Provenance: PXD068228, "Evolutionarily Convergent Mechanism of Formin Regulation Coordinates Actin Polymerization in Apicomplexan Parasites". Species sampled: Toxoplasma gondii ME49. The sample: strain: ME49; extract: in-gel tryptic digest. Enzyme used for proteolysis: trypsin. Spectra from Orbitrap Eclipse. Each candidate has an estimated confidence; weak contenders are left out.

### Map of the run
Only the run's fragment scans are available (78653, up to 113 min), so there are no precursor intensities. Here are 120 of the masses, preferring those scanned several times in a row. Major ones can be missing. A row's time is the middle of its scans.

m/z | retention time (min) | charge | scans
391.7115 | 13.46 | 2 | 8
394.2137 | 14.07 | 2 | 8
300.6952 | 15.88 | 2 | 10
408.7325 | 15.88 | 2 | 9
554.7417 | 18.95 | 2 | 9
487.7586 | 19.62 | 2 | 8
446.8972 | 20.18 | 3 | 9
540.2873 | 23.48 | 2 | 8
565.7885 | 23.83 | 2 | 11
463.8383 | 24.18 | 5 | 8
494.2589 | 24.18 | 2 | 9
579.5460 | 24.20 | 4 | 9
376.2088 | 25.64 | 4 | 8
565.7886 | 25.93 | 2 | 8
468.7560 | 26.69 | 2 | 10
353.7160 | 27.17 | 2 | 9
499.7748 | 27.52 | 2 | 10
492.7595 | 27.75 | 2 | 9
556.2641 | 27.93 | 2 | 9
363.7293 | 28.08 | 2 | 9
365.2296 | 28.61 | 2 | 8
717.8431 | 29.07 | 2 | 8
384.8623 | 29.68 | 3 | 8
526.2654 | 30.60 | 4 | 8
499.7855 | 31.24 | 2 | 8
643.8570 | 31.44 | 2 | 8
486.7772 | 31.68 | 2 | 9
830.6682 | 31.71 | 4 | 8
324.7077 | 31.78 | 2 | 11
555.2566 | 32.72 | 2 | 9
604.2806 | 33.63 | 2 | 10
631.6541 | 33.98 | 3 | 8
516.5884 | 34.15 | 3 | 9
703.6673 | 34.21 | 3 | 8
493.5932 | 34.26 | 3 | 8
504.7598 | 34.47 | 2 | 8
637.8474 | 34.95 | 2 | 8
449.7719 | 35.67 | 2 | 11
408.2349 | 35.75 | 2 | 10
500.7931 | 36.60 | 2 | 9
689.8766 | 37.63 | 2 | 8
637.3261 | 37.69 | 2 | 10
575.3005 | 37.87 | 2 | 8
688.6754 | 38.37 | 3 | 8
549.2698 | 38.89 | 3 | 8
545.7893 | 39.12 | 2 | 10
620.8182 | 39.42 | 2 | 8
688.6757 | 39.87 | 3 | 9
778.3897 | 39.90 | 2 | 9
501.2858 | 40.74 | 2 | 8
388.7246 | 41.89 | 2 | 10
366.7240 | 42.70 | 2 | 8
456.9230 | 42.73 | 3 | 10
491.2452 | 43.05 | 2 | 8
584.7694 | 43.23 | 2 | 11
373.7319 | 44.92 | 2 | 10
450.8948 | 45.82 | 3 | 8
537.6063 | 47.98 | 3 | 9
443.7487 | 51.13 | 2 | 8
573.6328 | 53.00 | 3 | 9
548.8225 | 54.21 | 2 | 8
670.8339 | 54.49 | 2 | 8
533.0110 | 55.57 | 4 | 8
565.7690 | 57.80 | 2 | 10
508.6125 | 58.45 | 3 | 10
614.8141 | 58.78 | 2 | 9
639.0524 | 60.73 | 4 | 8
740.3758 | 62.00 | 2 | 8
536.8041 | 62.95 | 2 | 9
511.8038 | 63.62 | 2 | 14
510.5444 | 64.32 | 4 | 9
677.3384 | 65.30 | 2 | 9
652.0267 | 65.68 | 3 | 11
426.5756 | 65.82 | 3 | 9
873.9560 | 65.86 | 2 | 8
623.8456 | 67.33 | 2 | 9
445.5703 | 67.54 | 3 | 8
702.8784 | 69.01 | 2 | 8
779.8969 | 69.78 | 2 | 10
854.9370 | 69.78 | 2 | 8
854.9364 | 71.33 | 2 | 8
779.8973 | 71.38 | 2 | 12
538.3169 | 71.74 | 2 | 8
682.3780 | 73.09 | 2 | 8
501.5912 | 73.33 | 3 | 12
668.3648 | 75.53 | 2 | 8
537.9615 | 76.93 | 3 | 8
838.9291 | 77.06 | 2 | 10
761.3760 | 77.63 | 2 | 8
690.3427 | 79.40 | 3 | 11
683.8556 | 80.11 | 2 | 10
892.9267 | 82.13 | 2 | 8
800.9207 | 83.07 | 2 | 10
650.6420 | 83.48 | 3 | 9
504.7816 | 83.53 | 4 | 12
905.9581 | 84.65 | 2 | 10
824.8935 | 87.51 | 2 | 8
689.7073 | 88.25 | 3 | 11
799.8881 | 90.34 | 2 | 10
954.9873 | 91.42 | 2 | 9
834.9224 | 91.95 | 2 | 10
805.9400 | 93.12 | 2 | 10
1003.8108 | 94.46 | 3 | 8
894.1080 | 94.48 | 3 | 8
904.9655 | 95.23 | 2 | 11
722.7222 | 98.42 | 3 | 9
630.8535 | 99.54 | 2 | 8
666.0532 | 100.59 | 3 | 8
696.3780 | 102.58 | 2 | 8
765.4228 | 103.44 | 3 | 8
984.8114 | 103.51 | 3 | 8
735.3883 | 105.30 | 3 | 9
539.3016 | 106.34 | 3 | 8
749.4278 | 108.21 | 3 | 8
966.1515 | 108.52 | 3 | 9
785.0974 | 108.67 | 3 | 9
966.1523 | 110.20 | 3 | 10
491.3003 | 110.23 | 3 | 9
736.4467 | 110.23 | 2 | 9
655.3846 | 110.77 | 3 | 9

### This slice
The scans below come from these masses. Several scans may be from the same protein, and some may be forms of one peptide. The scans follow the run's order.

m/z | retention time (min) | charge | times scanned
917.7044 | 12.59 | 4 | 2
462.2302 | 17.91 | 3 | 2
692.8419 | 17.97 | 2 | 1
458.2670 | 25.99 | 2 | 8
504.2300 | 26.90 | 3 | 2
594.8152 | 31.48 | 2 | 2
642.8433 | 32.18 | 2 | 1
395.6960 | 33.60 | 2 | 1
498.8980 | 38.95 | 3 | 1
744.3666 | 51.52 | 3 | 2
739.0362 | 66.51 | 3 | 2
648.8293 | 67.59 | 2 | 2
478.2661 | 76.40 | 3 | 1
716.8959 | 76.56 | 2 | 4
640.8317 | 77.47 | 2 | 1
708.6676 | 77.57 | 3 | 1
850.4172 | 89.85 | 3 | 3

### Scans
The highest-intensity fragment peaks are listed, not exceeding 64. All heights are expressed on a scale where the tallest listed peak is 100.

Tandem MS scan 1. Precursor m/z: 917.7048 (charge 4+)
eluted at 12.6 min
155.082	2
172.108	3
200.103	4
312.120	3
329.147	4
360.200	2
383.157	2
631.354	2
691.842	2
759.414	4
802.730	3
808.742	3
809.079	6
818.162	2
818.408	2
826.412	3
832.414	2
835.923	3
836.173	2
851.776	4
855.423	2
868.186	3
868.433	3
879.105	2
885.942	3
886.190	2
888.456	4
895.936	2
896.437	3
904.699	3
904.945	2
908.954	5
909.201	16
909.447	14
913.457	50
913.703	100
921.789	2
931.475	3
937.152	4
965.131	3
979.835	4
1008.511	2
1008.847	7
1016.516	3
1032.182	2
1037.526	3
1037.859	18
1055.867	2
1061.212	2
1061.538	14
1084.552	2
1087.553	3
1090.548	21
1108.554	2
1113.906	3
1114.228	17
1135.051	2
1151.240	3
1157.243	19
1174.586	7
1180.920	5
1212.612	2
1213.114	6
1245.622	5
Interpreted peaks: -
Candidates: unknown

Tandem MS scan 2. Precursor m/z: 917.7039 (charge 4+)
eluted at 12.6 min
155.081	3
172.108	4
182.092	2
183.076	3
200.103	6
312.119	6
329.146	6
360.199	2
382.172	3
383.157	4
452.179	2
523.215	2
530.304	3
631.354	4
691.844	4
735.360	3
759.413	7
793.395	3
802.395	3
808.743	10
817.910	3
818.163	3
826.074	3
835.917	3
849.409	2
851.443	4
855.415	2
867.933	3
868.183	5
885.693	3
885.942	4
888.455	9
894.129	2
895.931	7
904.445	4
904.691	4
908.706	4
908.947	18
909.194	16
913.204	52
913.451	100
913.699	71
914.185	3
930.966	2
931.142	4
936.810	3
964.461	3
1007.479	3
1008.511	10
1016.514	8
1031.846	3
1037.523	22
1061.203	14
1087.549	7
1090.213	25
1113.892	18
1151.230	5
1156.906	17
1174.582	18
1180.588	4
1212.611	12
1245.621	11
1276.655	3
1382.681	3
Interpreted peaks: 913.451 [parent-NH3 4+] | 913.699 [parent-NH3 4+ isotope] | 913.204 [parent-H2O 4+] | 1090.213 [y31 3+] | 1037.523 [y29 3+] | 1174.582 [y11] | 1113.892 [y32 3+] | 1156.906 [y33 3+] | 1061.203 [y30 3+] | 1212.611 [y23 2+] | 1245.621 [y12] | 808.743 [y23 3+] | 1008.511 [y28 3+] | 888.455 [y8] | 1016.514 [y9] | 759.413 [y7] | 895.931 [y17 2+] | 1087.549 [y10] | 329.146 [b3] | 200.103 [b2] | 312.119 [b3-NH3] | 868.183 [y33 4+ isotope] | 691.844 [y13 2+] | 1180.588 [y34 3+] | 851.443 [y24 3+] | 885.942 [y34 4+ isotope] | 383.157 [b4-NH3] | 631.354 [y6] | 172.108 [a2] | 1382.681 [y13] | 867.933 [y33 4+] | 183.076 [b2-NH3] | 885.693 [y34 4+] | 964.461 [y18 2+] | 382.172 [b4-H2O] | 530.304 [y5] | 1276.655 [y24 2+] | 936.810 [y26 3+] | 735.360 [y14 2+] | 182.092 [b2-H2O] | 360.199 [y3] | 894.129 [y25 3+] | 930.966 [b18-NH3 2+]
Candidates:
#1 QAEASASSQQQKPSAK(+42.05)AHPSHSHASAQEQTAVQGR	75%
#2 QAEASASSQQQK(+42.05)PSAKAHPSHSHASAQEQTAVQGR	5%
Source protein: GYF domain-containing protein (TGME49_298610, A0A125YK80)

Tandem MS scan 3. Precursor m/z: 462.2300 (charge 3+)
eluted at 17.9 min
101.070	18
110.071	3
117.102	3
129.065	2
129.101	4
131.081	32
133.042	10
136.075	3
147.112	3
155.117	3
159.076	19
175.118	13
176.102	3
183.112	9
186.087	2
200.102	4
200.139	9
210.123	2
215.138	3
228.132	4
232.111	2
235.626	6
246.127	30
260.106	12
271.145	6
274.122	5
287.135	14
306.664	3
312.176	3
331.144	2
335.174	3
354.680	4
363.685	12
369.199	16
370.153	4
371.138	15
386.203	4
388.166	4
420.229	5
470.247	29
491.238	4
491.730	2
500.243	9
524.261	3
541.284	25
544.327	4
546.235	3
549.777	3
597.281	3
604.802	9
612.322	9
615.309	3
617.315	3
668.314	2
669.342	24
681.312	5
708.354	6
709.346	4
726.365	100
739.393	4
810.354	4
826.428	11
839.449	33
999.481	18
Interpreted peaks: 726.365 [y8] | 839.449 [y9] | 131.081 [a2] | 246.127 [internal C(+57.02)I-CO] | 470.247 [y4] | 541.284 [y5] | 669.342 [y7] | 159.076 [b2] | 999.481 [y10] | 101.070 [imm. Q] | 369.199 [y3] | 287.135 [b3] | 175.118 [y1] | 260.106 [internal VC(+57.02)] | 363.685 [y8 2+] | 133.042 [imm. C(cam)] | 200.139 [internal QV-CO] | 500.243 [y10 2+] | 604.802 [y12-H2O 2+] | 612.322 [y6] | 708.354 [y8-H2O] | 271.145 [y5 2+] | 235.626 [y4 2+] | 274.122 [internal C(+57.02)I] | 420.229 [y9 2+] | 491.238 [y10-H2O 2+] | 200.102 [internal AQ] | 386.203 [b4] | 388.166 [internal QVC(+57.02)] | 354.680 [y8-H2O 2+] | 228.132 [internal QV] | 110.071 [imm. H] | 335.174 [y7 2+] | 312.176 [y2] | 306.664 [y6 2+] | 546.235 [b5] | 549.777 [y11 2+] | 524.261 [y5-NH3] | 331.144 [internal C(+57.02)IG] | 129.065 [internal GA] | 186.087 [internal GGA] | 232.111 [internal VC(+57.02)-CO] | 491.730 [y10-NH3 2+]
Candidates:
#1 SAQVC(+57.02)IGGAATGHR	99%
Source protein: GYF domain-containing protein (TGME49_298610, A0A125YK80)

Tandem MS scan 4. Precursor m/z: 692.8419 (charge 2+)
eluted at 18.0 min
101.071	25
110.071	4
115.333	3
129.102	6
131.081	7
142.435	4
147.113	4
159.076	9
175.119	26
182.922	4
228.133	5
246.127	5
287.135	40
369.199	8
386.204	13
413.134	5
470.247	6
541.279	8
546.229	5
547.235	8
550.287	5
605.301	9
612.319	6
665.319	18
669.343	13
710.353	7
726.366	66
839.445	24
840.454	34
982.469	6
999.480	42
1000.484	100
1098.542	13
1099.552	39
The same neutral mass as scan 3, in a different charge state and at about the same time. Recurring here: scan 3's y3, y4, y5, y6, y7, y8, y9 and y10.
Interpreted peaks: 726.366 [y8] | 999.480 [y10] | 287.135 [b3] | 175.119 [y1] | 101.071 [imm. Q] | 839.445 [y9] | 386.204 [b4] | 669.343 [y7] | 1098.542 [y11] | 159.076 [b2] | 605.301 [y12-NH3 2+] | 541.279 [y5] | 369.199 [y3] | 131.081 [a2] | 612.319 [y6] | 470.247 [y4] | 546.229 [b5] | 228.133 [internal QV] | 110.071 [imm. H]
Candidates:
#1 SAQVC(+57.02)IGGAATGHR	99%
Source protein: GYF domain-containing protein (TGME49_298610, A0A125YK80)

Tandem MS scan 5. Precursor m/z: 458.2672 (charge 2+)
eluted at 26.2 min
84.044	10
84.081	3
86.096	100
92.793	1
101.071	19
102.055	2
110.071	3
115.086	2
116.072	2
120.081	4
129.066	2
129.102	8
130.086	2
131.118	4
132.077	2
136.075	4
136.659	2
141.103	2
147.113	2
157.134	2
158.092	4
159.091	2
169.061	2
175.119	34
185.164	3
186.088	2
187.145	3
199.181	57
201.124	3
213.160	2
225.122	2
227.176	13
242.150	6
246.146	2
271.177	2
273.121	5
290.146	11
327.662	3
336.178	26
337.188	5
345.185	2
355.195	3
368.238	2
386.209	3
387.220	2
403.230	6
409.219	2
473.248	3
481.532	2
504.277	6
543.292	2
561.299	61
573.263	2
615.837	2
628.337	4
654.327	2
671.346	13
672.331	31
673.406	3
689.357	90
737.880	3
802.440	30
Interpreted peaks: 86.096 [imm. L/I] | 689.357 [y6] | 561.299 [y5] | 199.181 [a2] | 175.119 [y1] | 672.331 [y6-NH3] | 802.440 [y7] | 336.178 [y6-H2O 2+] | 101.071 [imm. Q] | 227.176 [b2] | 671.346 [y6-H2O] | 290.146 [y2] | 84.044 [imm. Q-NH3] | 242.150 [internal LQ] | 504.277 [y4] | 403.230 [y3] | 273.121 [y2-NH3] | 158.092 [y1-NH3] | 345.185 [y6 2+] | 543.292 [y5-H2O] | 186.088 [internal QG]
Candidates:
#1 ILQGTIDR	99%
Source protein: GYF domain-containing protein (TGME49_298610, A0A125YK80)

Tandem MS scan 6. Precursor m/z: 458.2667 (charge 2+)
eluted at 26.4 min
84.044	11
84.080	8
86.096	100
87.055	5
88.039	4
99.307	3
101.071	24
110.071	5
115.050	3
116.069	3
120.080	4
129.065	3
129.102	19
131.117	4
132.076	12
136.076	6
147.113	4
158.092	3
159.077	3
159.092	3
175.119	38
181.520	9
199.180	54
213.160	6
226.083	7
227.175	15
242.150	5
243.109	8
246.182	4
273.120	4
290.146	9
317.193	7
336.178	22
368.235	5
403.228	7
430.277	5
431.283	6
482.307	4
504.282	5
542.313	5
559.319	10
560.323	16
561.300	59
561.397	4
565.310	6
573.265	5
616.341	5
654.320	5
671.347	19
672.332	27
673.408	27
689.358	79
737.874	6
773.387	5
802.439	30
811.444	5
The same precursor as scan 5 and at about the same time. Shared peaks include scan 5's b2, y1, y2, y3, y4, y5, y6 and y7.
Interpreted peaks: 86.096 [imm. L/I] | 689.358 [y6] | 561.300 [y5] | 199.180 [a2] | 175.119 [y1] | 802.439 [y7] | 672.332 [y6-NH3] | 101.071 [imm. Q] | 336.178 [y6-H2O 2+] | 671.347 [y6-H2O] | 227.175 [b2] | 84.044 [imm. Q-NH3] | 290.146 [y2] | 403.228 [y3] | 242.150 [internal LQ] | 504.282 [y4] | 273.120 [y2-NH3] | 88.039 [imm. D] | 159.077 [internal GT] | 158.092 [y1-NH3]
Candidates:
#1 ILQGTIDR	99%
Source protein: GYF domain-containing protein (TGME49_298610, A0A125YK80)

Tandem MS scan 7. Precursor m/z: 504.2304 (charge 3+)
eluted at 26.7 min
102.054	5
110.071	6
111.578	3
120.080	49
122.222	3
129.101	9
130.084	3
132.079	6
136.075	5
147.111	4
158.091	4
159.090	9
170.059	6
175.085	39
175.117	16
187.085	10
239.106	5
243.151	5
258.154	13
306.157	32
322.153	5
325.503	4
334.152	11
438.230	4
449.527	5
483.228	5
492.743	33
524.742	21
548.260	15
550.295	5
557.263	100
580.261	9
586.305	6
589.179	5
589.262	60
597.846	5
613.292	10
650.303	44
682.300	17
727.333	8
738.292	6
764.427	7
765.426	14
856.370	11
Interpreted peaks: 557.263 [y10-CH4SO 2+] | 589.262 [y10 2+] | 120.080 [imm. F] | 650.303 [y11-CH4SO 2+] | 492.743 [y9-CH4SO 2+] | 306.157 [a2] | 524.742 [y9 2+] | 682.300 [y11 2+] | 175.117 [y1] | 258.154 [y2-CH4SO] | 334.152 [b2] | 613.292 [y5-CH4SO] | 580.261 [y10-H2O 2+] | 159.090 [imm. W] | 322.153 [y2] | 102.054 [imm. E] | 158.091 [y1-NH3]
Candidates:
#1 FWEGASRPEEM(+15.99)R	90%
Source protein: GYF domain-containing protein (TGME49_298610, A0A125YK80)

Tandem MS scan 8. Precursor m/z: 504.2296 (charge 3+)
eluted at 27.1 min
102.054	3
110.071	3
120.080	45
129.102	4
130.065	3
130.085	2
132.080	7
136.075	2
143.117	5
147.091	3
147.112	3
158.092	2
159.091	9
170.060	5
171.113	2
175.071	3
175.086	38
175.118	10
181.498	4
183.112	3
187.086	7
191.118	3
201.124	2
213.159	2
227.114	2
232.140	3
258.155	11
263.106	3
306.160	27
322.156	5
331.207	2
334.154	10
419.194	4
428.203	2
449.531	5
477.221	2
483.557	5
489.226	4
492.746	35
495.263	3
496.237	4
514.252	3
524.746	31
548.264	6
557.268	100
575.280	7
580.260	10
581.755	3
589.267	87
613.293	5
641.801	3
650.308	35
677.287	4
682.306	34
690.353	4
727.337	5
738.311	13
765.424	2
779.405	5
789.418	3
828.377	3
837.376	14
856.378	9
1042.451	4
Same precursor as scan 7 and at about the same time. The peaks in common include that scan's b2, y1, y2, y9 2+, y10 2+ and y11 2+.
Interpreted peaks: 557.268 [y10-CH4SO 2+] | 589.267 [y10 2+] | 120.080 [imm. F] | 650.308 [y11-CH4SO 2+] | 492.746 [y9-CH4SO 2+] | 682.306 [y11 2+] | 524.746 [y9 2+] | 306.160 [a2] | 258.155 [y2-CH4SO] | 334.154 [b2] | 580.260 [y10-H2O 2+] | 175.118 [y1] | 159.091 [imm. W] | 613.293 [y5-CH4SO] | 322.156 [y2] | 677.287 [y5] | 496.237 [y8 2+] | 102.054 [imm. E] | 158.092 [y1-NH3]
Candidates:
#1 FWEGASRPEEM(+15.99)R	99%
Source protein: GYF domain-containing protein (TGME49_298610, A0A125YK80)

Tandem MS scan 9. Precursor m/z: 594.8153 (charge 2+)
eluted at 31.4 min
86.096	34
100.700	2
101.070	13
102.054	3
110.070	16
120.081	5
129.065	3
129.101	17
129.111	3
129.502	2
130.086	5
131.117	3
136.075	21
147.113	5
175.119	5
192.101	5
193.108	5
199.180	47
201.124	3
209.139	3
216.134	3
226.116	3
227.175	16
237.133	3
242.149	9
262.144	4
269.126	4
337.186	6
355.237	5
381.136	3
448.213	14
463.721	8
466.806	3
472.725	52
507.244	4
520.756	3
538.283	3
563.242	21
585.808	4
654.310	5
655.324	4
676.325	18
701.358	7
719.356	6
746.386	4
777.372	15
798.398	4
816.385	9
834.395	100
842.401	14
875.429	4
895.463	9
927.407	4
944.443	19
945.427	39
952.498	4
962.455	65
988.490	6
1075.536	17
Relative to scan 5, the neutral mass is about 273.10 Da heavier. Recurring here: scan 5's b2. Moved by the same mass: scan 5's y1 to 448.213 (y4 here), y2 to 563.242 (y5 here), y3 to 676.325 (y6 here), y4 to 777.372 (y7 here), y5 to 834.395 (y8 here).
Interpreted peaks: 834.395 [y8] | 962.455 [y9] | 472.725 [y9-H2O 2+] | 199.180 [a2] | 945.427 [y9-NH3] | 86.096 [imm. L/I] | 563.242 [y5] | 944.443 [y9-H2O] | 676.325 [y6] | 1075.536 [y10] | 227.175 [b2] | 777.372 [y7] | 448.213 [y4] | 101.070 [imm. Q] | 242.149 [internal LQ] | 816.385 [y8-H2O] | 355.237 [b3] | 585.808 [parent-H2O 2+]
Candidates:
#1 ILQGTIDRGTD	99%
Source protein: GYF domain-containing protein (TGME49_298610, A0A125YK80)

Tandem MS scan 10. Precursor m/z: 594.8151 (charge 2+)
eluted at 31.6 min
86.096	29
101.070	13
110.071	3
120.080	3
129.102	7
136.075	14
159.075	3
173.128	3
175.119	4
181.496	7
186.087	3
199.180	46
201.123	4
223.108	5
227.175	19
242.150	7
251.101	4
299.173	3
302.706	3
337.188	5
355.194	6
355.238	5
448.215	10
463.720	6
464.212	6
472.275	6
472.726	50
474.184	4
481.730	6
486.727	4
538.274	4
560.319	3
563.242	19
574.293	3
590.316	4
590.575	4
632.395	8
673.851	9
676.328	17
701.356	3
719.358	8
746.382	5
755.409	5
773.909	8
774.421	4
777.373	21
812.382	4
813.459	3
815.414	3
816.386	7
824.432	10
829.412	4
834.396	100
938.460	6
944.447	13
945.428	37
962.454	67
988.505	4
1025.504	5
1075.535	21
Same precursor as scan 9 and at about the same time. The peaks in common include scan 9's b3, y4, y5, y6, y7, y8, y9 and y10.
Interpreted peaks: 834.396 [y8] | 962.454 [y9] | 472.726 [y9-H2O 2+] | 199.180 [a2] | 945.428 [y9-NH3] | 86.096 [imm. L/I] | 777.373 [y7] | 1075.535 [y10] | 563.242 [y5] | 227.175 [b2] | 676.328 [y6] | 101.070 [imm. Q] | 944.447 [y9-H2O] | 448.215 [y4] | 242.150 [internal LQ] | 816.386 [y8-H2O] | 481.730 [y9 2+] | 355.238 [b3] | 538.274 [y10 2+] | 186.087 [internal QG] | 299.173 [internal LQG] | 159.075 [internal GT]
Candidates:
#1 ILQGTIDRGTD	99%
Source protein: GYF domain-containing protein (TGME49_298610, A0A125YK80)

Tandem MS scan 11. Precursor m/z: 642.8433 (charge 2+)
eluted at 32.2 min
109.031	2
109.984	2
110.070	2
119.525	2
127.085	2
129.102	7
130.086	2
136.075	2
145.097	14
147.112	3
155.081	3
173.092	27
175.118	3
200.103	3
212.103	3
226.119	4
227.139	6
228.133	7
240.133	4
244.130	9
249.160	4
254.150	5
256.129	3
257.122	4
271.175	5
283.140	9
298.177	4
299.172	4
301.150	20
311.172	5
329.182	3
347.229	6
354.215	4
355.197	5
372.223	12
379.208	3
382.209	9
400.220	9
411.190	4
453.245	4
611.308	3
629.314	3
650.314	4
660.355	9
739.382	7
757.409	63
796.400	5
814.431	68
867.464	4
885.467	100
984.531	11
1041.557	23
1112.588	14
Interpreted peaks: 885.467 [y9] | 814.431 [y8] | 757.409 [y7] | 173.092 [b2] | 1041.557 [y11] | 301.150 [b4] | 145.097 [a2] | 1112.588 [y12] | 372.223 [a5] | 984.531 [y10] | 660.355 [y6] | 283.140 [b4-H2O] | 244.130 [b3] | 382.209 [b5-H2O] | 400.220 [b5] | 129.102 [y1-H2O] | 228.133 [internal AGV] | 347.229 [y3] | 299.172 [internal AAGV] | 411.190 [internal PPSE] | 453.245 [b6-H2O] | 867.464 [y9-H2O] | 226.119 [b3-H2O] | 155.081 [b2-H2O] | 379.208 [y7 2+] | 611.308 [internal PPSESL] | 200.103 [internal AAG] | 147.112 [y1] | 130.086 [y1-NH3]
Candidates:
#1 TAAGVAGPPSESLK	99%
Source protein: GYF domain-containing protein (TGME49_298610, A0A125YK80)

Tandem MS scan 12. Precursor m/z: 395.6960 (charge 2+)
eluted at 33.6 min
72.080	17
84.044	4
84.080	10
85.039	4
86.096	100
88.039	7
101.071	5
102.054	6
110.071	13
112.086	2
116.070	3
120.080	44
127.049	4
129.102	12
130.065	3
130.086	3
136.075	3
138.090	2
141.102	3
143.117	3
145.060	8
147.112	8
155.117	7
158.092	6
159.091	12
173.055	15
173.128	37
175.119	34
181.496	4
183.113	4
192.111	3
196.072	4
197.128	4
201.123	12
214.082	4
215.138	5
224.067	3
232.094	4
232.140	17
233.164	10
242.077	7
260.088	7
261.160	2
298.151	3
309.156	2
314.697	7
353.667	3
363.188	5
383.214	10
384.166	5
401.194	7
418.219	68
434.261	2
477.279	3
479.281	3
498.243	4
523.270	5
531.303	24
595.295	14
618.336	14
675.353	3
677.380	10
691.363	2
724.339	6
Interpreted peaks: 86.096 [imm. L/I] | 418.219 [y3] | 173.128 [internal SI-CO] | 175.119 [y1] | 531.303 [y4] | 232.140 [y2] | 173.055 [b2] | 618.336 [y5] | 201.123 [internal SI] | 159.091 [imm. W] | 145.060 [a2] | 260.088 [b3] | 88.039 [a1] | 242.077 [b3-H2O] | 401.194 [y3-NH3] | 158.092 [y1-NH3] | 232.094 [a3] | 183.113 [internal SI-H2O] | 675.353 [y6] | 112.086 [imm. R-NH3]
Candidates:
#1 DGSIWGR	99%
Source protein: GYF domain-containing protein (TGME49_298610, A0A125YK80)
Probably mixed in: FLTVEPDAHR (3+, m/z 395.54): 261.160 [b2] | 383.214 [y3] | 498.243 [y4] | 595.295 [y5] | 724.339 [y6]

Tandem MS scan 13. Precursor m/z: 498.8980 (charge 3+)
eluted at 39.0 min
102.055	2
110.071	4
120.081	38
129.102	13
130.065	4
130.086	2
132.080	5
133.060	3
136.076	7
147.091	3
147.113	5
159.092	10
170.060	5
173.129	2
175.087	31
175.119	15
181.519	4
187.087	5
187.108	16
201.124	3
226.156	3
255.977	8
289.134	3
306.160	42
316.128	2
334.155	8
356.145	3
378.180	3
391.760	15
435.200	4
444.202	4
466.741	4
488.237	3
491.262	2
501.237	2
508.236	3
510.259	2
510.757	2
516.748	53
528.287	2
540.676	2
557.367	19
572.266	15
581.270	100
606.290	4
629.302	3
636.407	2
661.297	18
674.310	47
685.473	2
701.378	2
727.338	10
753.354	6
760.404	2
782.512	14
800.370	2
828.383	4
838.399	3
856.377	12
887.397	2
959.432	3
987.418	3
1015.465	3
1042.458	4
Against scan 8, this peptide measures about 15.99 Da lighter. Shared peaks include that scan's b2 and y1. Shifted by that mass, divided by the ion's charge: that scan's y2 to 306.160, y5 to 661.297, y8 2+ to 488.237, y9 2+ to 516.748, y10 2+ to 581.270.
Interpreted peaks: 581.270 [y10 2+] | 516.748 [y9 2+] | 674.310 [y11 2+] | 306.160 [y2] | 120.081 [imm. F] | 661.297 [y5] | 572.266 [y10-H2O 2+] | 175.119 [y1] | 159.092 [imm. W] | 334.155 [b2] | 444.202 [y7-NH3 2+] | 435.200 [y3] | 488.237 [y8 2+] | 356.145 [internal PEE] | 289.134 [y2-NH3] | 508.236 [y9-NH3 2+] | 1015.465 [y9-NH3] | 800.370 [y6-NH3] | 316.128 [internal WE] | 887.397 [y7-NH3] | 102.055 [imm. E]
Candidates:
#1 FWEGASRPEEMR	99%
Source protein: GYF domain-containing protein (TGME49_298610, A0A125YK80)

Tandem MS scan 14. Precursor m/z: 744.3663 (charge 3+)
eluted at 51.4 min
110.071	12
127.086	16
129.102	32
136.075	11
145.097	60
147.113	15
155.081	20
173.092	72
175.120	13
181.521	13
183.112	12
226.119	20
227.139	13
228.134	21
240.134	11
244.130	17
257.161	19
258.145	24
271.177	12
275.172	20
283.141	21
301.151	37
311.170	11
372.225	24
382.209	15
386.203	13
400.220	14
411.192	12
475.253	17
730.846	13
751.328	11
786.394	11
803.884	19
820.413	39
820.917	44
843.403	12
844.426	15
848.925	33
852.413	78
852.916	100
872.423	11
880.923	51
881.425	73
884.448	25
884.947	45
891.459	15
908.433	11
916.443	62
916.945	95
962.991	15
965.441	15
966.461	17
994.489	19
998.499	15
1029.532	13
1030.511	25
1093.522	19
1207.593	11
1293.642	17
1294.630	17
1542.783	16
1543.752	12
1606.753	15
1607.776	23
Relative to scan 11, this peptide measures about 946.41 Da heavier. The peaks in common include scan 11's b2, b3, b4, b5 and y1. Moved by the same mass, divided by the ion's charge: that scan's y3 to 1293.642 (y11 here), y6 to 1606.753 (y14 here), y7 2+ to 852.413 (y15 2+ here).
Interpreted peaks: 852.916 [y15 2+ isotope] | 916.945 [y17 2+ isotope] | 852.413 [y15 2+] | 881.425 [y16 2+ isotope] | 173.092 [b2] | 916.443 [y17 2+] | 145.097 [a2] | 880.923 [y16 2+] | 884.947 [y17-CH4SO 2+ isotope] | 820.917 [y15-CH4SO 2+ isotope] | 820.413 [y15-CH4SO 2+] | 301.151 [b4] | 848.925 [y16-CH4SO 2+] | 129.102 [y1-H2O] | 884.448 [y17-CH4SO 2+] | 372.225 [a5] | 258.145 [y2-NH3] | 228.134 [internal AGV] | 283.141 [b4-H2O] | 275.172 [y2] | 155.081 [b2-H2O] | 226.119 [b3-H2O] | 994.489 [y19 2+] | 1093.522 [y9] | 803.884 [y14 2+] | 257.161 [y2-H2O] | 244.130 [b3] | 475.253 [y4] | 1293.642 [y11] | 382.209 [b5-H2O] | 1606.753 [y14] | 147.113 [y1] | 400.220 [b5] | 386.203 [y3-H2O] | 843.403 [y15-H2O 2+] | 411.192 [internal PPSE] | 751.328 [y6]
Candidates:
#1 TAAGVAGPPSESLKDVM(+15.99)EAEQK	99%
Source protein: GYF domain-containing protein (TGME49_298610, A0A125YK80)

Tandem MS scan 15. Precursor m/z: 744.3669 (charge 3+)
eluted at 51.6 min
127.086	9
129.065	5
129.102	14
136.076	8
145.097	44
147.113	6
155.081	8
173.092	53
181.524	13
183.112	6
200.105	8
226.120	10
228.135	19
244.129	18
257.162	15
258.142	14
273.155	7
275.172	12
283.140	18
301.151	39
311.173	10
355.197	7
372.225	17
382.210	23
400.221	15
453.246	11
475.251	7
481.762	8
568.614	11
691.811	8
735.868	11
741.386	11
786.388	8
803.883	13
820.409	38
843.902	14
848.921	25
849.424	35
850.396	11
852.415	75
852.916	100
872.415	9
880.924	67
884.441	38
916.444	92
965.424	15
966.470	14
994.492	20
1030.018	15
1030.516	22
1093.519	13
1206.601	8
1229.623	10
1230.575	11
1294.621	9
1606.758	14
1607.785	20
Same precursor as scan 14 and at about the same time. Recurring here: that scan's y4, y9, y14, y14 2+, y15 2+, y16 2+, y17 2+ and y19 2+.
Interpreted peaks: 852.916 [y15 2+ isotope] | 916.444 [y17 2+] | 852.415 [y15 2+] | 880.924 [y16 2+] | 173.092 [b2] | 145.097 [a2] | 301.151 [b4] | 820.409 [y15-CH4SO 2+] | 884.441 [y17-CH4SO 2+] | 849.424 [y16-CH4SO 2+ isotope] | 848.921 [y16-CH4SO 2+] | 382.210 [b5-H2O] | 1030.516 [y20 2+ isotope] | 994.492 [y19 2+] | 228.135 [internal AGV] | 244.129 [b3] | 283.140 [b4-H2O] | 372.225 [a5] | 400.221 [b5] | 965.424 [y8] | 257.162 [y2-H2O] | 1030.018 [y20 2+] | 129.102 [y1-H2O] | 258.142 [y2-NH3] | 1606.758 [y14] | 843.902 [y15-NH3 2+] | 1093.519 [y9] | 803.883 [y14 2+] | 275.172 [y2] | 453.246 [b6-H2O] | 850.396 [y7] | 226.120 [b3-H2O] | 872.415 [y16-NH3 2+] | 1206.601 [y10] | 155.081 [b2-H2O] | 200.105 [internal AAG] | 475.251 [y4] | 273.155 [a4] | 147.113 [y1] | 129.065 [internal AG]
Candidates:
#1 TAAGVAGPPSESLKDVM(+15.99)EAEQK	99%
Source protein: GYF domain-containing protein (TGME49_298610, A0A125YK80)

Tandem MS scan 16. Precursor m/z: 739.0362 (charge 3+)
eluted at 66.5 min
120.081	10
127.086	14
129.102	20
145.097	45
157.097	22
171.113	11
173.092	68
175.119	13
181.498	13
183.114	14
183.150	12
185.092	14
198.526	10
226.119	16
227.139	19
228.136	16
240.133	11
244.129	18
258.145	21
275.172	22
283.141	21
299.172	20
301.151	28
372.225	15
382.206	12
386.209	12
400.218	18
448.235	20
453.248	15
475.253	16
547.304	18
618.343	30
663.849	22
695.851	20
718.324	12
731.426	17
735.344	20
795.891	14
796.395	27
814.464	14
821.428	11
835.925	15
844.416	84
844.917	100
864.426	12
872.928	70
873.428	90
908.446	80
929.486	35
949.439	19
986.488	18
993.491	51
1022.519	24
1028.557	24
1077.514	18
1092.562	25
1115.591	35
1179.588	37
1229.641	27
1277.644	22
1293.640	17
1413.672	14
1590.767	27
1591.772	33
Relative to scan 14, the neutral mass is about 15.99 Da lighter. Shared peaks include that scan's b2, b3, b4, b5, y2 and y4. Shifted by that mass, divided by the ion's charge: that scan's y6 to 735.344, y9 to 1077.514, y11 to 1277.644, y14 to 1590.767, y14 2+ to 795.891.
Interpreted peaks: 844.917 [y15 2+ isotope] | 873.428 [y16 2+ isotope] | 844.416 [y15 2+] | 908.446 [y17 2+] | 872.928 [y16 2+] | 173.092 [b2] | 145.097 [a2] | 1591.772 [y14 isotope] | 301.151 [b4] | 796.395 [y14 2+ isotope] | 1590.767 [y14] | 1277.644 [y11] | 275.172 [y2] | 157.097 [internal GV] | 258.145 [y2-NH3] | 283.141 [b4-H2O] | 735.344 [y6] | 129.102 [y1-H2O] | 949.439 [y8] | 244.129 [b3] | 986.488 [y19 2+] | 400.218 [b5] | 1077.514 [y9] | 226.119 [b3-H2O] | 228.136 [internal AGV] | 475.253 [y4] | 372.225 [a5] | 453.248 [b6-H2O] | 795.891 [y14 2+] | 185.092 [internal PS] | 382.206 [b5-H2O] | 386.209 [y3-H2O]
Candidates:
#1 TAAGVAGPPSESLKDVMEAEQK	99%
Source protein: GYF domain-containing protein (TGME49_298610, A0A125YK80)
Probably mixed in: LGQSVDM(+15.99)IAVLC(+57.02)R (2+, m/z 739.38): 171.113 [b2] | 175.119 [y1] | 299.172 [b3] | 448.235 [y3] | 547.304 [y4] | 618.343 [y5] | 731.426 [y6] | 993.491 [y8] | 1092.562 [y9] | 1179.588 [y10]

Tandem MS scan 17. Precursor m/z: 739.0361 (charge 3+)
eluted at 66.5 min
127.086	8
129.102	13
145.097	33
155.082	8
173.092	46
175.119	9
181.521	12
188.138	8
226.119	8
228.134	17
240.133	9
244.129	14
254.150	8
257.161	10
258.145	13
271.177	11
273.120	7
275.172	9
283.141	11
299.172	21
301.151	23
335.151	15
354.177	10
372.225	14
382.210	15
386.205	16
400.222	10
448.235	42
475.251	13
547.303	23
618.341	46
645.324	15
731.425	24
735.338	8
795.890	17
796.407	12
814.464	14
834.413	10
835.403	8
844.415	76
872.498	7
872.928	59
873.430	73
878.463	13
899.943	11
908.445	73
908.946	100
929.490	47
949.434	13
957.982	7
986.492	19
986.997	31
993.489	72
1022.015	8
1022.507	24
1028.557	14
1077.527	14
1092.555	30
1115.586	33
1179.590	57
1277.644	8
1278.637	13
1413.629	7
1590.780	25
The same precursor as scan 16 and at about the same time. The peaks in common include that scan's y9, y11, y14, y14 2+, y15 2+, y16 2+, y17 2+ and y19 2+.
Interpreted peaks: 908.946 [y17 2+ isotope] | 844.415 [y15 2+] | 873.430 [y16 2+ isotope] | 908.445 [y17 2+] | 872.928 [y16 2+] | 173.092 [b2] | 145.097 [a2] | 986.997 [y19 2+ isotope] | 1590.780 [y14] | 301.151 [b4] | 986.492 [y19 2+] | 228.134 [internal AGV] | 795.890 [y14 2+] | 386.205 [y3-H2O] | 382.210 [b5-H2O] | 244.129 [b3] | 372.225 [a5] | 1077.527 [y9] | 475.251 [y4] | 129.102 [y1-H2O] | 258.145 [y2-NH3] | 1278.637 [y11 isotope] | 949.434 [y8] | 283.141 [b4-H2O] | 899.943 [y17-NH3 2+] | 834.413 [y7] | 257.161 [y2-H2O] | 400.222 [b5] | 275.172 [y2] | 155.082 [b2-H2O] | 1277.644 [y11] | 1022.015 [y20 2+] | 226.119 [b3-H2O] | 835.403 [y15-H2O 2+] | 735.338 [y6] | 957.982 [y18 2+]
Candidates:
#1 TAAGVAGPPSESLKDVMEAEQK	99%
Source protein: GYF domain-containing protein (TGME49_298610, A0A125YK80)
Probably mixed in: LGQSVDM(+15.99)IAVLC(+57.02)R (2+, m/z 739.38): 175.119 [y1] | 299.172 [b3] | 335.151 [y2] | 448.235 [y3] | 547.303 [y4] | 618.341 [y5] | 731.425 [y6] | 878.463 [y7] | 993.489 [y8] | 1092.555 [y9] | 1179.590 [y10]

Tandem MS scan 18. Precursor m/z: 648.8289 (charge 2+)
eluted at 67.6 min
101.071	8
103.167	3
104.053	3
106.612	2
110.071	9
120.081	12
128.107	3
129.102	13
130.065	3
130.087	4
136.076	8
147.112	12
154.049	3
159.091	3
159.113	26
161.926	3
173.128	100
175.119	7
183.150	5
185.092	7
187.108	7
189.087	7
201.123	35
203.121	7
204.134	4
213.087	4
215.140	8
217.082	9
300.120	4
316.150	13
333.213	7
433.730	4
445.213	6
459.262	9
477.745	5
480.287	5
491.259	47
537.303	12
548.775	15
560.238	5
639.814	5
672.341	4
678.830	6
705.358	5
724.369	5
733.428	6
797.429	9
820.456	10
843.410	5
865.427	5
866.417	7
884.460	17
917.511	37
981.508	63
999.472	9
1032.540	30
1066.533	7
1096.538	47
Interpreted peaks: 173.128 [a2] | 981.508 [y9] | 491.259 [y9 2+] | 1096.538 [y10] | 917.511 [y9-CH4SO] | 201.123 [b2] | 1032.540 [y10-CH4SO] | 159.113 [internal SV-CO] | 884.460 [y8] | 548.775 [y10 2+] | 316.150 [b3] | 129.102 [y1-H2O] | 537.303 [y5] | 147.112 [y1] | 120.081 [imm. F] | 820.456 [y8-CH4SO] | 797.429 [y7] | 459.262 [y9-CH4SO 2+] | 187.108 [internal SV] | 185.092 [internal PS] | 333.213 [y3] | 445.213 [internal PSM(+15.99)L] | 733.428 [y7-CH4SO] | 639.814 [parent-H2O 2+] | 480.287 [y4] | 300.120 [internal DPS] | 130.087 [y1-NH3] | 433.730 [y8-H2O 2+] | 213.087 [internal DP] | 104.053 [imm. M]
Candidates:
#1 TVDPSM(+15.99)LGFSVK	99%
Source protein: GYF domain-containing protein (TGME49_298610, A0A125YK80)

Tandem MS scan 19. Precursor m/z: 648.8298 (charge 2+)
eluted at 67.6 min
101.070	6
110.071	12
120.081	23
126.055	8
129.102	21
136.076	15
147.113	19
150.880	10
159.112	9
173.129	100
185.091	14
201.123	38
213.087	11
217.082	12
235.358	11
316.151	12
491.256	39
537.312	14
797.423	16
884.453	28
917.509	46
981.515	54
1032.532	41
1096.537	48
Same precursor as scan 18 and at about the same time. Recurring here: that scan's b3, y1, y5, y7, y8, y9, y9 2+ and y10.
Interpreted peaks: 173.129 [a2] | 981.515 [y9] | 1096.537 [y10] | 917.509 [y9-CH4SO] | 1032.532 [y10-CH4SO] | 491.256 [y9 2+] | 201.123 [b2] | 884.453 [y8] | 120.081 [imm. F] | 129.102 [y1-H2O] | 147.113 [y1] | 797.423 [y7] | 537.312 [y5] | 185.091 [internal PS] | 316.151 [b3] | 213.087 [internal DP]
Candidates:
#1 TVDPSM(+15.99)LGFSVK	99%
Source protein: GYF domain-containing protein (TGME49_298610, A0A125YK80)

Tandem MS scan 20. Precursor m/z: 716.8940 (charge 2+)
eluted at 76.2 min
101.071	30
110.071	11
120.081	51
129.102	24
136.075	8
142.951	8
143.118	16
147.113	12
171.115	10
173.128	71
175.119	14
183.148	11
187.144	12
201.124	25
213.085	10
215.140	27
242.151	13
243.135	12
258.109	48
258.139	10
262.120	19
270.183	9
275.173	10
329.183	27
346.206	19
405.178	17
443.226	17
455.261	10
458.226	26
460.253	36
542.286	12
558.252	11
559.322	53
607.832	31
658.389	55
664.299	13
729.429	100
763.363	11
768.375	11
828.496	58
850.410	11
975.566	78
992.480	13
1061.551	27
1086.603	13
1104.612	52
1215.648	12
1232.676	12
Interpreted peaks: 729.429 [y7] | 975.566 [y9] | 173.128 [a2] | 828.496 [y8] | 658.389 [y6] | 559.322 [y5] | 1104.612 [y10] | 120.081 [imm. F] | 258.109 [internal QE] | 460.253 [y4] | 607.832 [y11-H2O 2+] | 101.071 [imm. Q] | 329.183 [b3] | 458.226 [b4] | 201.124 [b2] | 129.102 [y1-H2O] | 346.206 [y3] | 405.178 [internal QEF] | 443.226 [y4-NH3] | 143.118 [internal VA-CO] | 1086.603 [y10-H2O] | 242.151 [internal LQ] | 147.113 [y1] | 1232.676 [y11] | 1215.648 [y11-NH3] | 275.173 [y2] | 171.115 [internal VA] | 270.183 [internal VAV]
Candidates:
#1 SLQEFVAVVNAQK	99%
Source protein: GYF domain-containing protein (TGME49_298610, A0A125YK80)

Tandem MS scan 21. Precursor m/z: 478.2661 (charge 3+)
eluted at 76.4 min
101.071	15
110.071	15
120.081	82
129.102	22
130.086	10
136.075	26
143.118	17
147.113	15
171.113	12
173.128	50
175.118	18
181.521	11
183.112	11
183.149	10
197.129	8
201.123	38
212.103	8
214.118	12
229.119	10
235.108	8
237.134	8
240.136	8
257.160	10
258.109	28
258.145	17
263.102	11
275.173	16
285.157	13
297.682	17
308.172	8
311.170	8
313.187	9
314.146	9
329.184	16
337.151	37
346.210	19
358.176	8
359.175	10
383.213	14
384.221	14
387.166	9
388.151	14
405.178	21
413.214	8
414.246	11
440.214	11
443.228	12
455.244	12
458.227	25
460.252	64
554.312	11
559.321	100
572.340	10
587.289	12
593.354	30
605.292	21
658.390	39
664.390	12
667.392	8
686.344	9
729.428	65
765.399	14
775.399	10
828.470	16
The same neutral mass as scan 20, at another charge and at about the same time. The peaks in common include scan 20's b4, y1, y2, y3, y4, y5, y6 and y7.
Interpreted peaks: 559.321 [y5] | 120.081 [imm. F] | 729.428 [y7] | 460.252 [y4] | 173.128 [a2] | 658.390 [y6] | 201.123 [b2] | 258.109 [internal QE] | 458.227 [b4] | 129.102 [y1-H2O] | 405.178 [internal QEF] | 605.292 [b5] | 346.210 [y3] | 143.118 [internal VA-CO] | 258.145 [y2-NH3] | 275.173 [y2] | 329.184 [b3] | 147.113 [y1] | 101.071 [imm. Q] | 285.157 [internal VNA] | 171.113 [internal VA] | 214.118 [internal VN] | 587.289 [b5-H2O] | 443.228 [y4-NH3] | 183.112 [b2-H2O] | 440.214 [b4-H2O] | 257.160 [y2-H2O] | 775.399 [b7] | 130.086 [y1-NH3] | 314.146 [internal NAQ] | 686.344 [b6-H2O] | 387.166 [internal QEF-H2O] | 313.187 [internal VVN] | 311.170 [b3-H2O] | 413.214 [internal VNAQ]
Candidates:
#1 SLQEFVAVVNAQK	99%
Source protein: GYF domain-containing protein (TGME49_298610, A0A125YK80)

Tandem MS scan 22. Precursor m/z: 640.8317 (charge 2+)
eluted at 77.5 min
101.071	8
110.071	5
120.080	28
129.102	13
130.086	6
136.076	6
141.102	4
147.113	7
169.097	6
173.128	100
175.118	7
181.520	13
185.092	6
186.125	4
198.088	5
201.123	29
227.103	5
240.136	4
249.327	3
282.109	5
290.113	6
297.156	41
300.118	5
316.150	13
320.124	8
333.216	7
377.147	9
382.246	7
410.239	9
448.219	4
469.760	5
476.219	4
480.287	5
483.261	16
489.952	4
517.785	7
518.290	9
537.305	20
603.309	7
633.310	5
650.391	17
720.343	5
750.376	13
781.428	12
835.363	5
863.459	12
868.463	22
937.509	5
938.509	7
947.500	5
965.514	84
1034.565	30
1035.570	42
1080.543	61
Compared with scan 18, the neutral mass is about 15.99 Da lighter. Recurring here: that scan's b2, b3, y1, y3, y4 and y5. Shifted by that mass, divided by the ion's charge: that scan's y7 to 781.428, y8 to 868.463, y9 to 965.514, y9 2+ to 483.261, y10 to 1080.543.
Interpreted peaks: 173.128 [a2] | 965.514 [y9] | 1080.543 [y10] | 201.123 [b2] | 120.080 [imm. F] | 868.463 [y8] | 537.305 [y5] | 650.391 [y6] | 483.261 [y9 2+] | 316.150 [b3] | 129.102 [y1-H2O] | 781.428 [y7] | 333.216 [y3] | 147.113 [y1] | 185.092 [internal PS] | 130.086 [y1-NH3] | 633.310 [internal PSMLGF] | 282.109 [internal DPS-H2O] | 300.118 [internal DPS] | 480.287 [y4] | 947.500 [y9-H2O]
Candidates:
#1 TVDPSMLGFSVK	99%
Source protein: GYF domain-containing protein (TGME49_298610, A0A125YK80)
Probably mixed in: DGFGVPAQIPPEVSQHIK (3+, m/z 640.34): 320.124 [b3] | 377.147 [b4] | 476.219 [b5] | 937.509 [y8] | 1034.565 [y9]

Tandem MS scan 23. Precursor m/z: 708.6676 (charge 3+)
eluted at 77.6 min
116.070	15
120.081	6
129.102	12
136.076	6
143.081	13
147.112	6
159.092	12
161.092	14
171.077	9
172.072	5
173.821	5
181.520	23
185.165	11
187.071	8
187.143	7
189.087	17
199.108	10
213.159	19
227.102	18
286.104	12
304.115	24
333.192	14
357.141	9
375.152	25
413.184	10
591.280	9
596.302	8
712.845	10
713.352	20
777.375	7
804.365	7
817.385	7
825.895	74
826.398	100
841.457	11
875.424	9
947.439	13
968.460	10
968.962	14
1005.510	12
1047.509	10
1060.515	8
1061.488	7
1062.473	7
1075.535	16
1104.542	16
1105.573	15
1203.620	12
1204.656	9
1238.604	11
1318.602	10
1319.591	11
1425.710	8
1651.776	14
Interpreted peaks: 826.398 [y12 2+ isotope] | 825.895 [y12 2+] | 375.152 [b4] | 304.115 [b3] | 227.102 [internal PE] | 189.087 [b2] | 1075.535 [y8] | 161.092 [a2] | 333.192 [y2] | 968.962 [y15 2+ isotope] | 947.439 [y7] | 129.102 [y1-H2O] | 286.104 [b3-H2O] | 159.092 [imm. W] | 1238.604 [y9] | 413.184 [internal PEW] | 712.845 [y10 2+] | 199.108 [internal PE-CO] | 968.460 [y15 2+] | 171.077 [b2-H2O] | 875.424 [y13 2+] | 357.141 [b4-H2O] | 591.280 [y4] | 187.071 [internal DA] | 777.375 [y11 2+] | 817.385 [y12-NH3 2+] | 147.112 [y1] | 136.076 [imm. Y]
Candidates:
#1 STDAVPEWYKEQVEEWK	99%
Source protein: GYF domain-containing protein (TGME49_298610, A0A125YK80)

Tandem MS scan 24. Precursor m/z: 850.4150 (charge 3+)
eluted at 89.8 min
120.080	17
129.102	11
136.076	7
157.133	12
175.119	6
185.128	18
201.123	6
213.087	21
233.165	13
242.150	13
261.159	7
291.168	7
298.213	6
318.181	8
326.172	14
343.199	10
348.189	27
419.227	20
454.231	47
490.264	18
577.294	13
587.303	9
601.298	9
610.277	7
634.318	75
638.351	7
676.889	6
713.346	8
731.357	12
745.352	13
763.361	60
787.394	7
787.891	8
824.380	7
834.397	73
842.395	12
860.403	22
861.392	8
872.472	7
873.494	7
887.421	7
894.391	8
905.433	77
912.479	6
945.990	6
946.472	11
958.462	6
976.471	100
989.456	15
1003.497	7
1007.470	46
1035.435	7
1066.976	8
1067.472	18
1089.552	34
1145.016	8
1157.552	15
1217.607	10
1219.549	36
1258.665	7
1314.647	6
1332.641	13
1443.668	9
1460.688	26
Interpreted peaks: 976.471 [y12] | 905.433 [y11] | 634.318 [y8] | 834.397 [y10] | 763.361 [y9] | 454.231 [internal PDLQ] | 1007.470 [b10] | 1219.549 [b12] | 1089.552 [y13] | 348.189 [y4] | 1460.688 [b14] | 860.403 [b9] | 213.087 [internal PD] | 419.227 [y5] | 185.128 [b2] | 490.264 [y6] | 120.080 [imm. F] | 989.456 [b10-H2O] | 326.172 [internal PDL] | 242.150 [internal LQ] | 577.294 [y7] | 1332.641 [b13] | 745.352 [y9-H2O] | 731.357 [b8] | 842.395 [b9-H2O] | 157.133 [a2] | 129.102 [y1-H2O] | 1217.607 [y14] | 1443.668 [b14-NH3] | 587.303 [b6] | 713.346 [b8-H2O] | 638.351 [internal PDLQIA] | 291.168 [y3] | 887.421 [y11-H2O] | 298.213 [b3] | 201.123 [internal LS] | 958.462 [y12-H2O]
Candidates:
#1 LALSSDGSEFPDLQIAAAEGSAAGGSK	99%
Source protein: GYF domain-containing protein (TGME49_298610, A0A125YK80)

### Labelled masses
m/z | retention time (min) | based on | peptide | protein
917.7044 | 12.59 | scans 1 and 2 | QAEASASSQQQKPSAK(+42.05)AHPSHSHASAQEQTAVQGR (site uncertain) | GYF domain-containing protein (A0A125YK80)
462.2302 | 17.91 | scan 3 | SAQVC(+57.02)IGGAATGHR | GYF domain-containing protein (A0A125YK80)
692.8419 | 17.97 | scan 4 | SAQVC(+57.02)IGGAATGHR | GYF domain-containing protein (A0A125YK80)
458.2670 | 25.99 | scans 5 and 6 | ILQGTIDR | GYF domain-containing protein (A0A125YK80)
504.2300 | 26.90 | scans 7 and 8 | FWEGASRPEEM(+15.99)R | GYF domain-containing protein (A0A125YK80)
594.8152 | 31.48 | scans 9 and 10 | ILQGTIDRGTD | GYF domain-containing protein (A0A125YK80)
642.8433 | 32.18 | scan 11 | TAAGVAGPPSESLK | GYF domain-containing protein (A0A125YK80)
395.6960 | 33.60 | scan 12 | DGSIWGR | GYF domain-containing protein (A0A125YK80)
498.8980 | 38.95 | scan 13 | FWEGASRPEEMR | GYF domain-containing protein (A0A125YK80)
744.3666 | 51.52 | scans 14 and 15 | TAAGVAGPPSESLKDVM(+15.99)EAEQK | GYF domain-containing protein (A0A125YK80)
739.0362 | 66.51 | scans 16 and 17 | TAAGVAGPPSESLKDVMEAEQK | GYF domain-containing protein (A0A125YK80)
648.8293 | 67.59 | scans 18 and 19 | TVDPSM(+15.99)LGFSVK | GYF domain-containing protein (A0A125YK80)
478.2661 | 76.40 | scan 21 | SLQEFVAVVNAQK | GYF domain-containing protein (A0A125YK80)
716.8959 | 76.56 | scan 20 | SLQEFVAVVNAQK | GYF domain-containing protein (A0A125YK80)
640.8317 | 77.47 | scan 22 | TVDPSMLGFSVK | GYF domain-containing protein (A0A125YK80)
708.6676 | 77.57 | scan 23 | STDAVPEWYKEQVEEWK | GYF domain-containing protein (A0A125YK80)
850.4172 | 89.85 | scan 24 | LALSSDGSEFPDLQIAAAEGSAAGGSK | GYF domain-containing protein (A0A125YK80)

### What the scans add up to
- Scans 2, 3, 4, 5, 6, 7, 8, 9, 10, 11, 12, 13, 14, 15, 16, 17, 18, 19, 20, 21, 22, 23 and 24: 12 peptides of GYF domain-containing protein (TGME49_298610, A0A125YK80). These scans cover residues 1621-1627, 1657-1682, 1890-1924, 1962-1983, 2030-2056, 2074-2086, 2174-2190, 2306-2317 and 2321-2331 of its 2331 residues.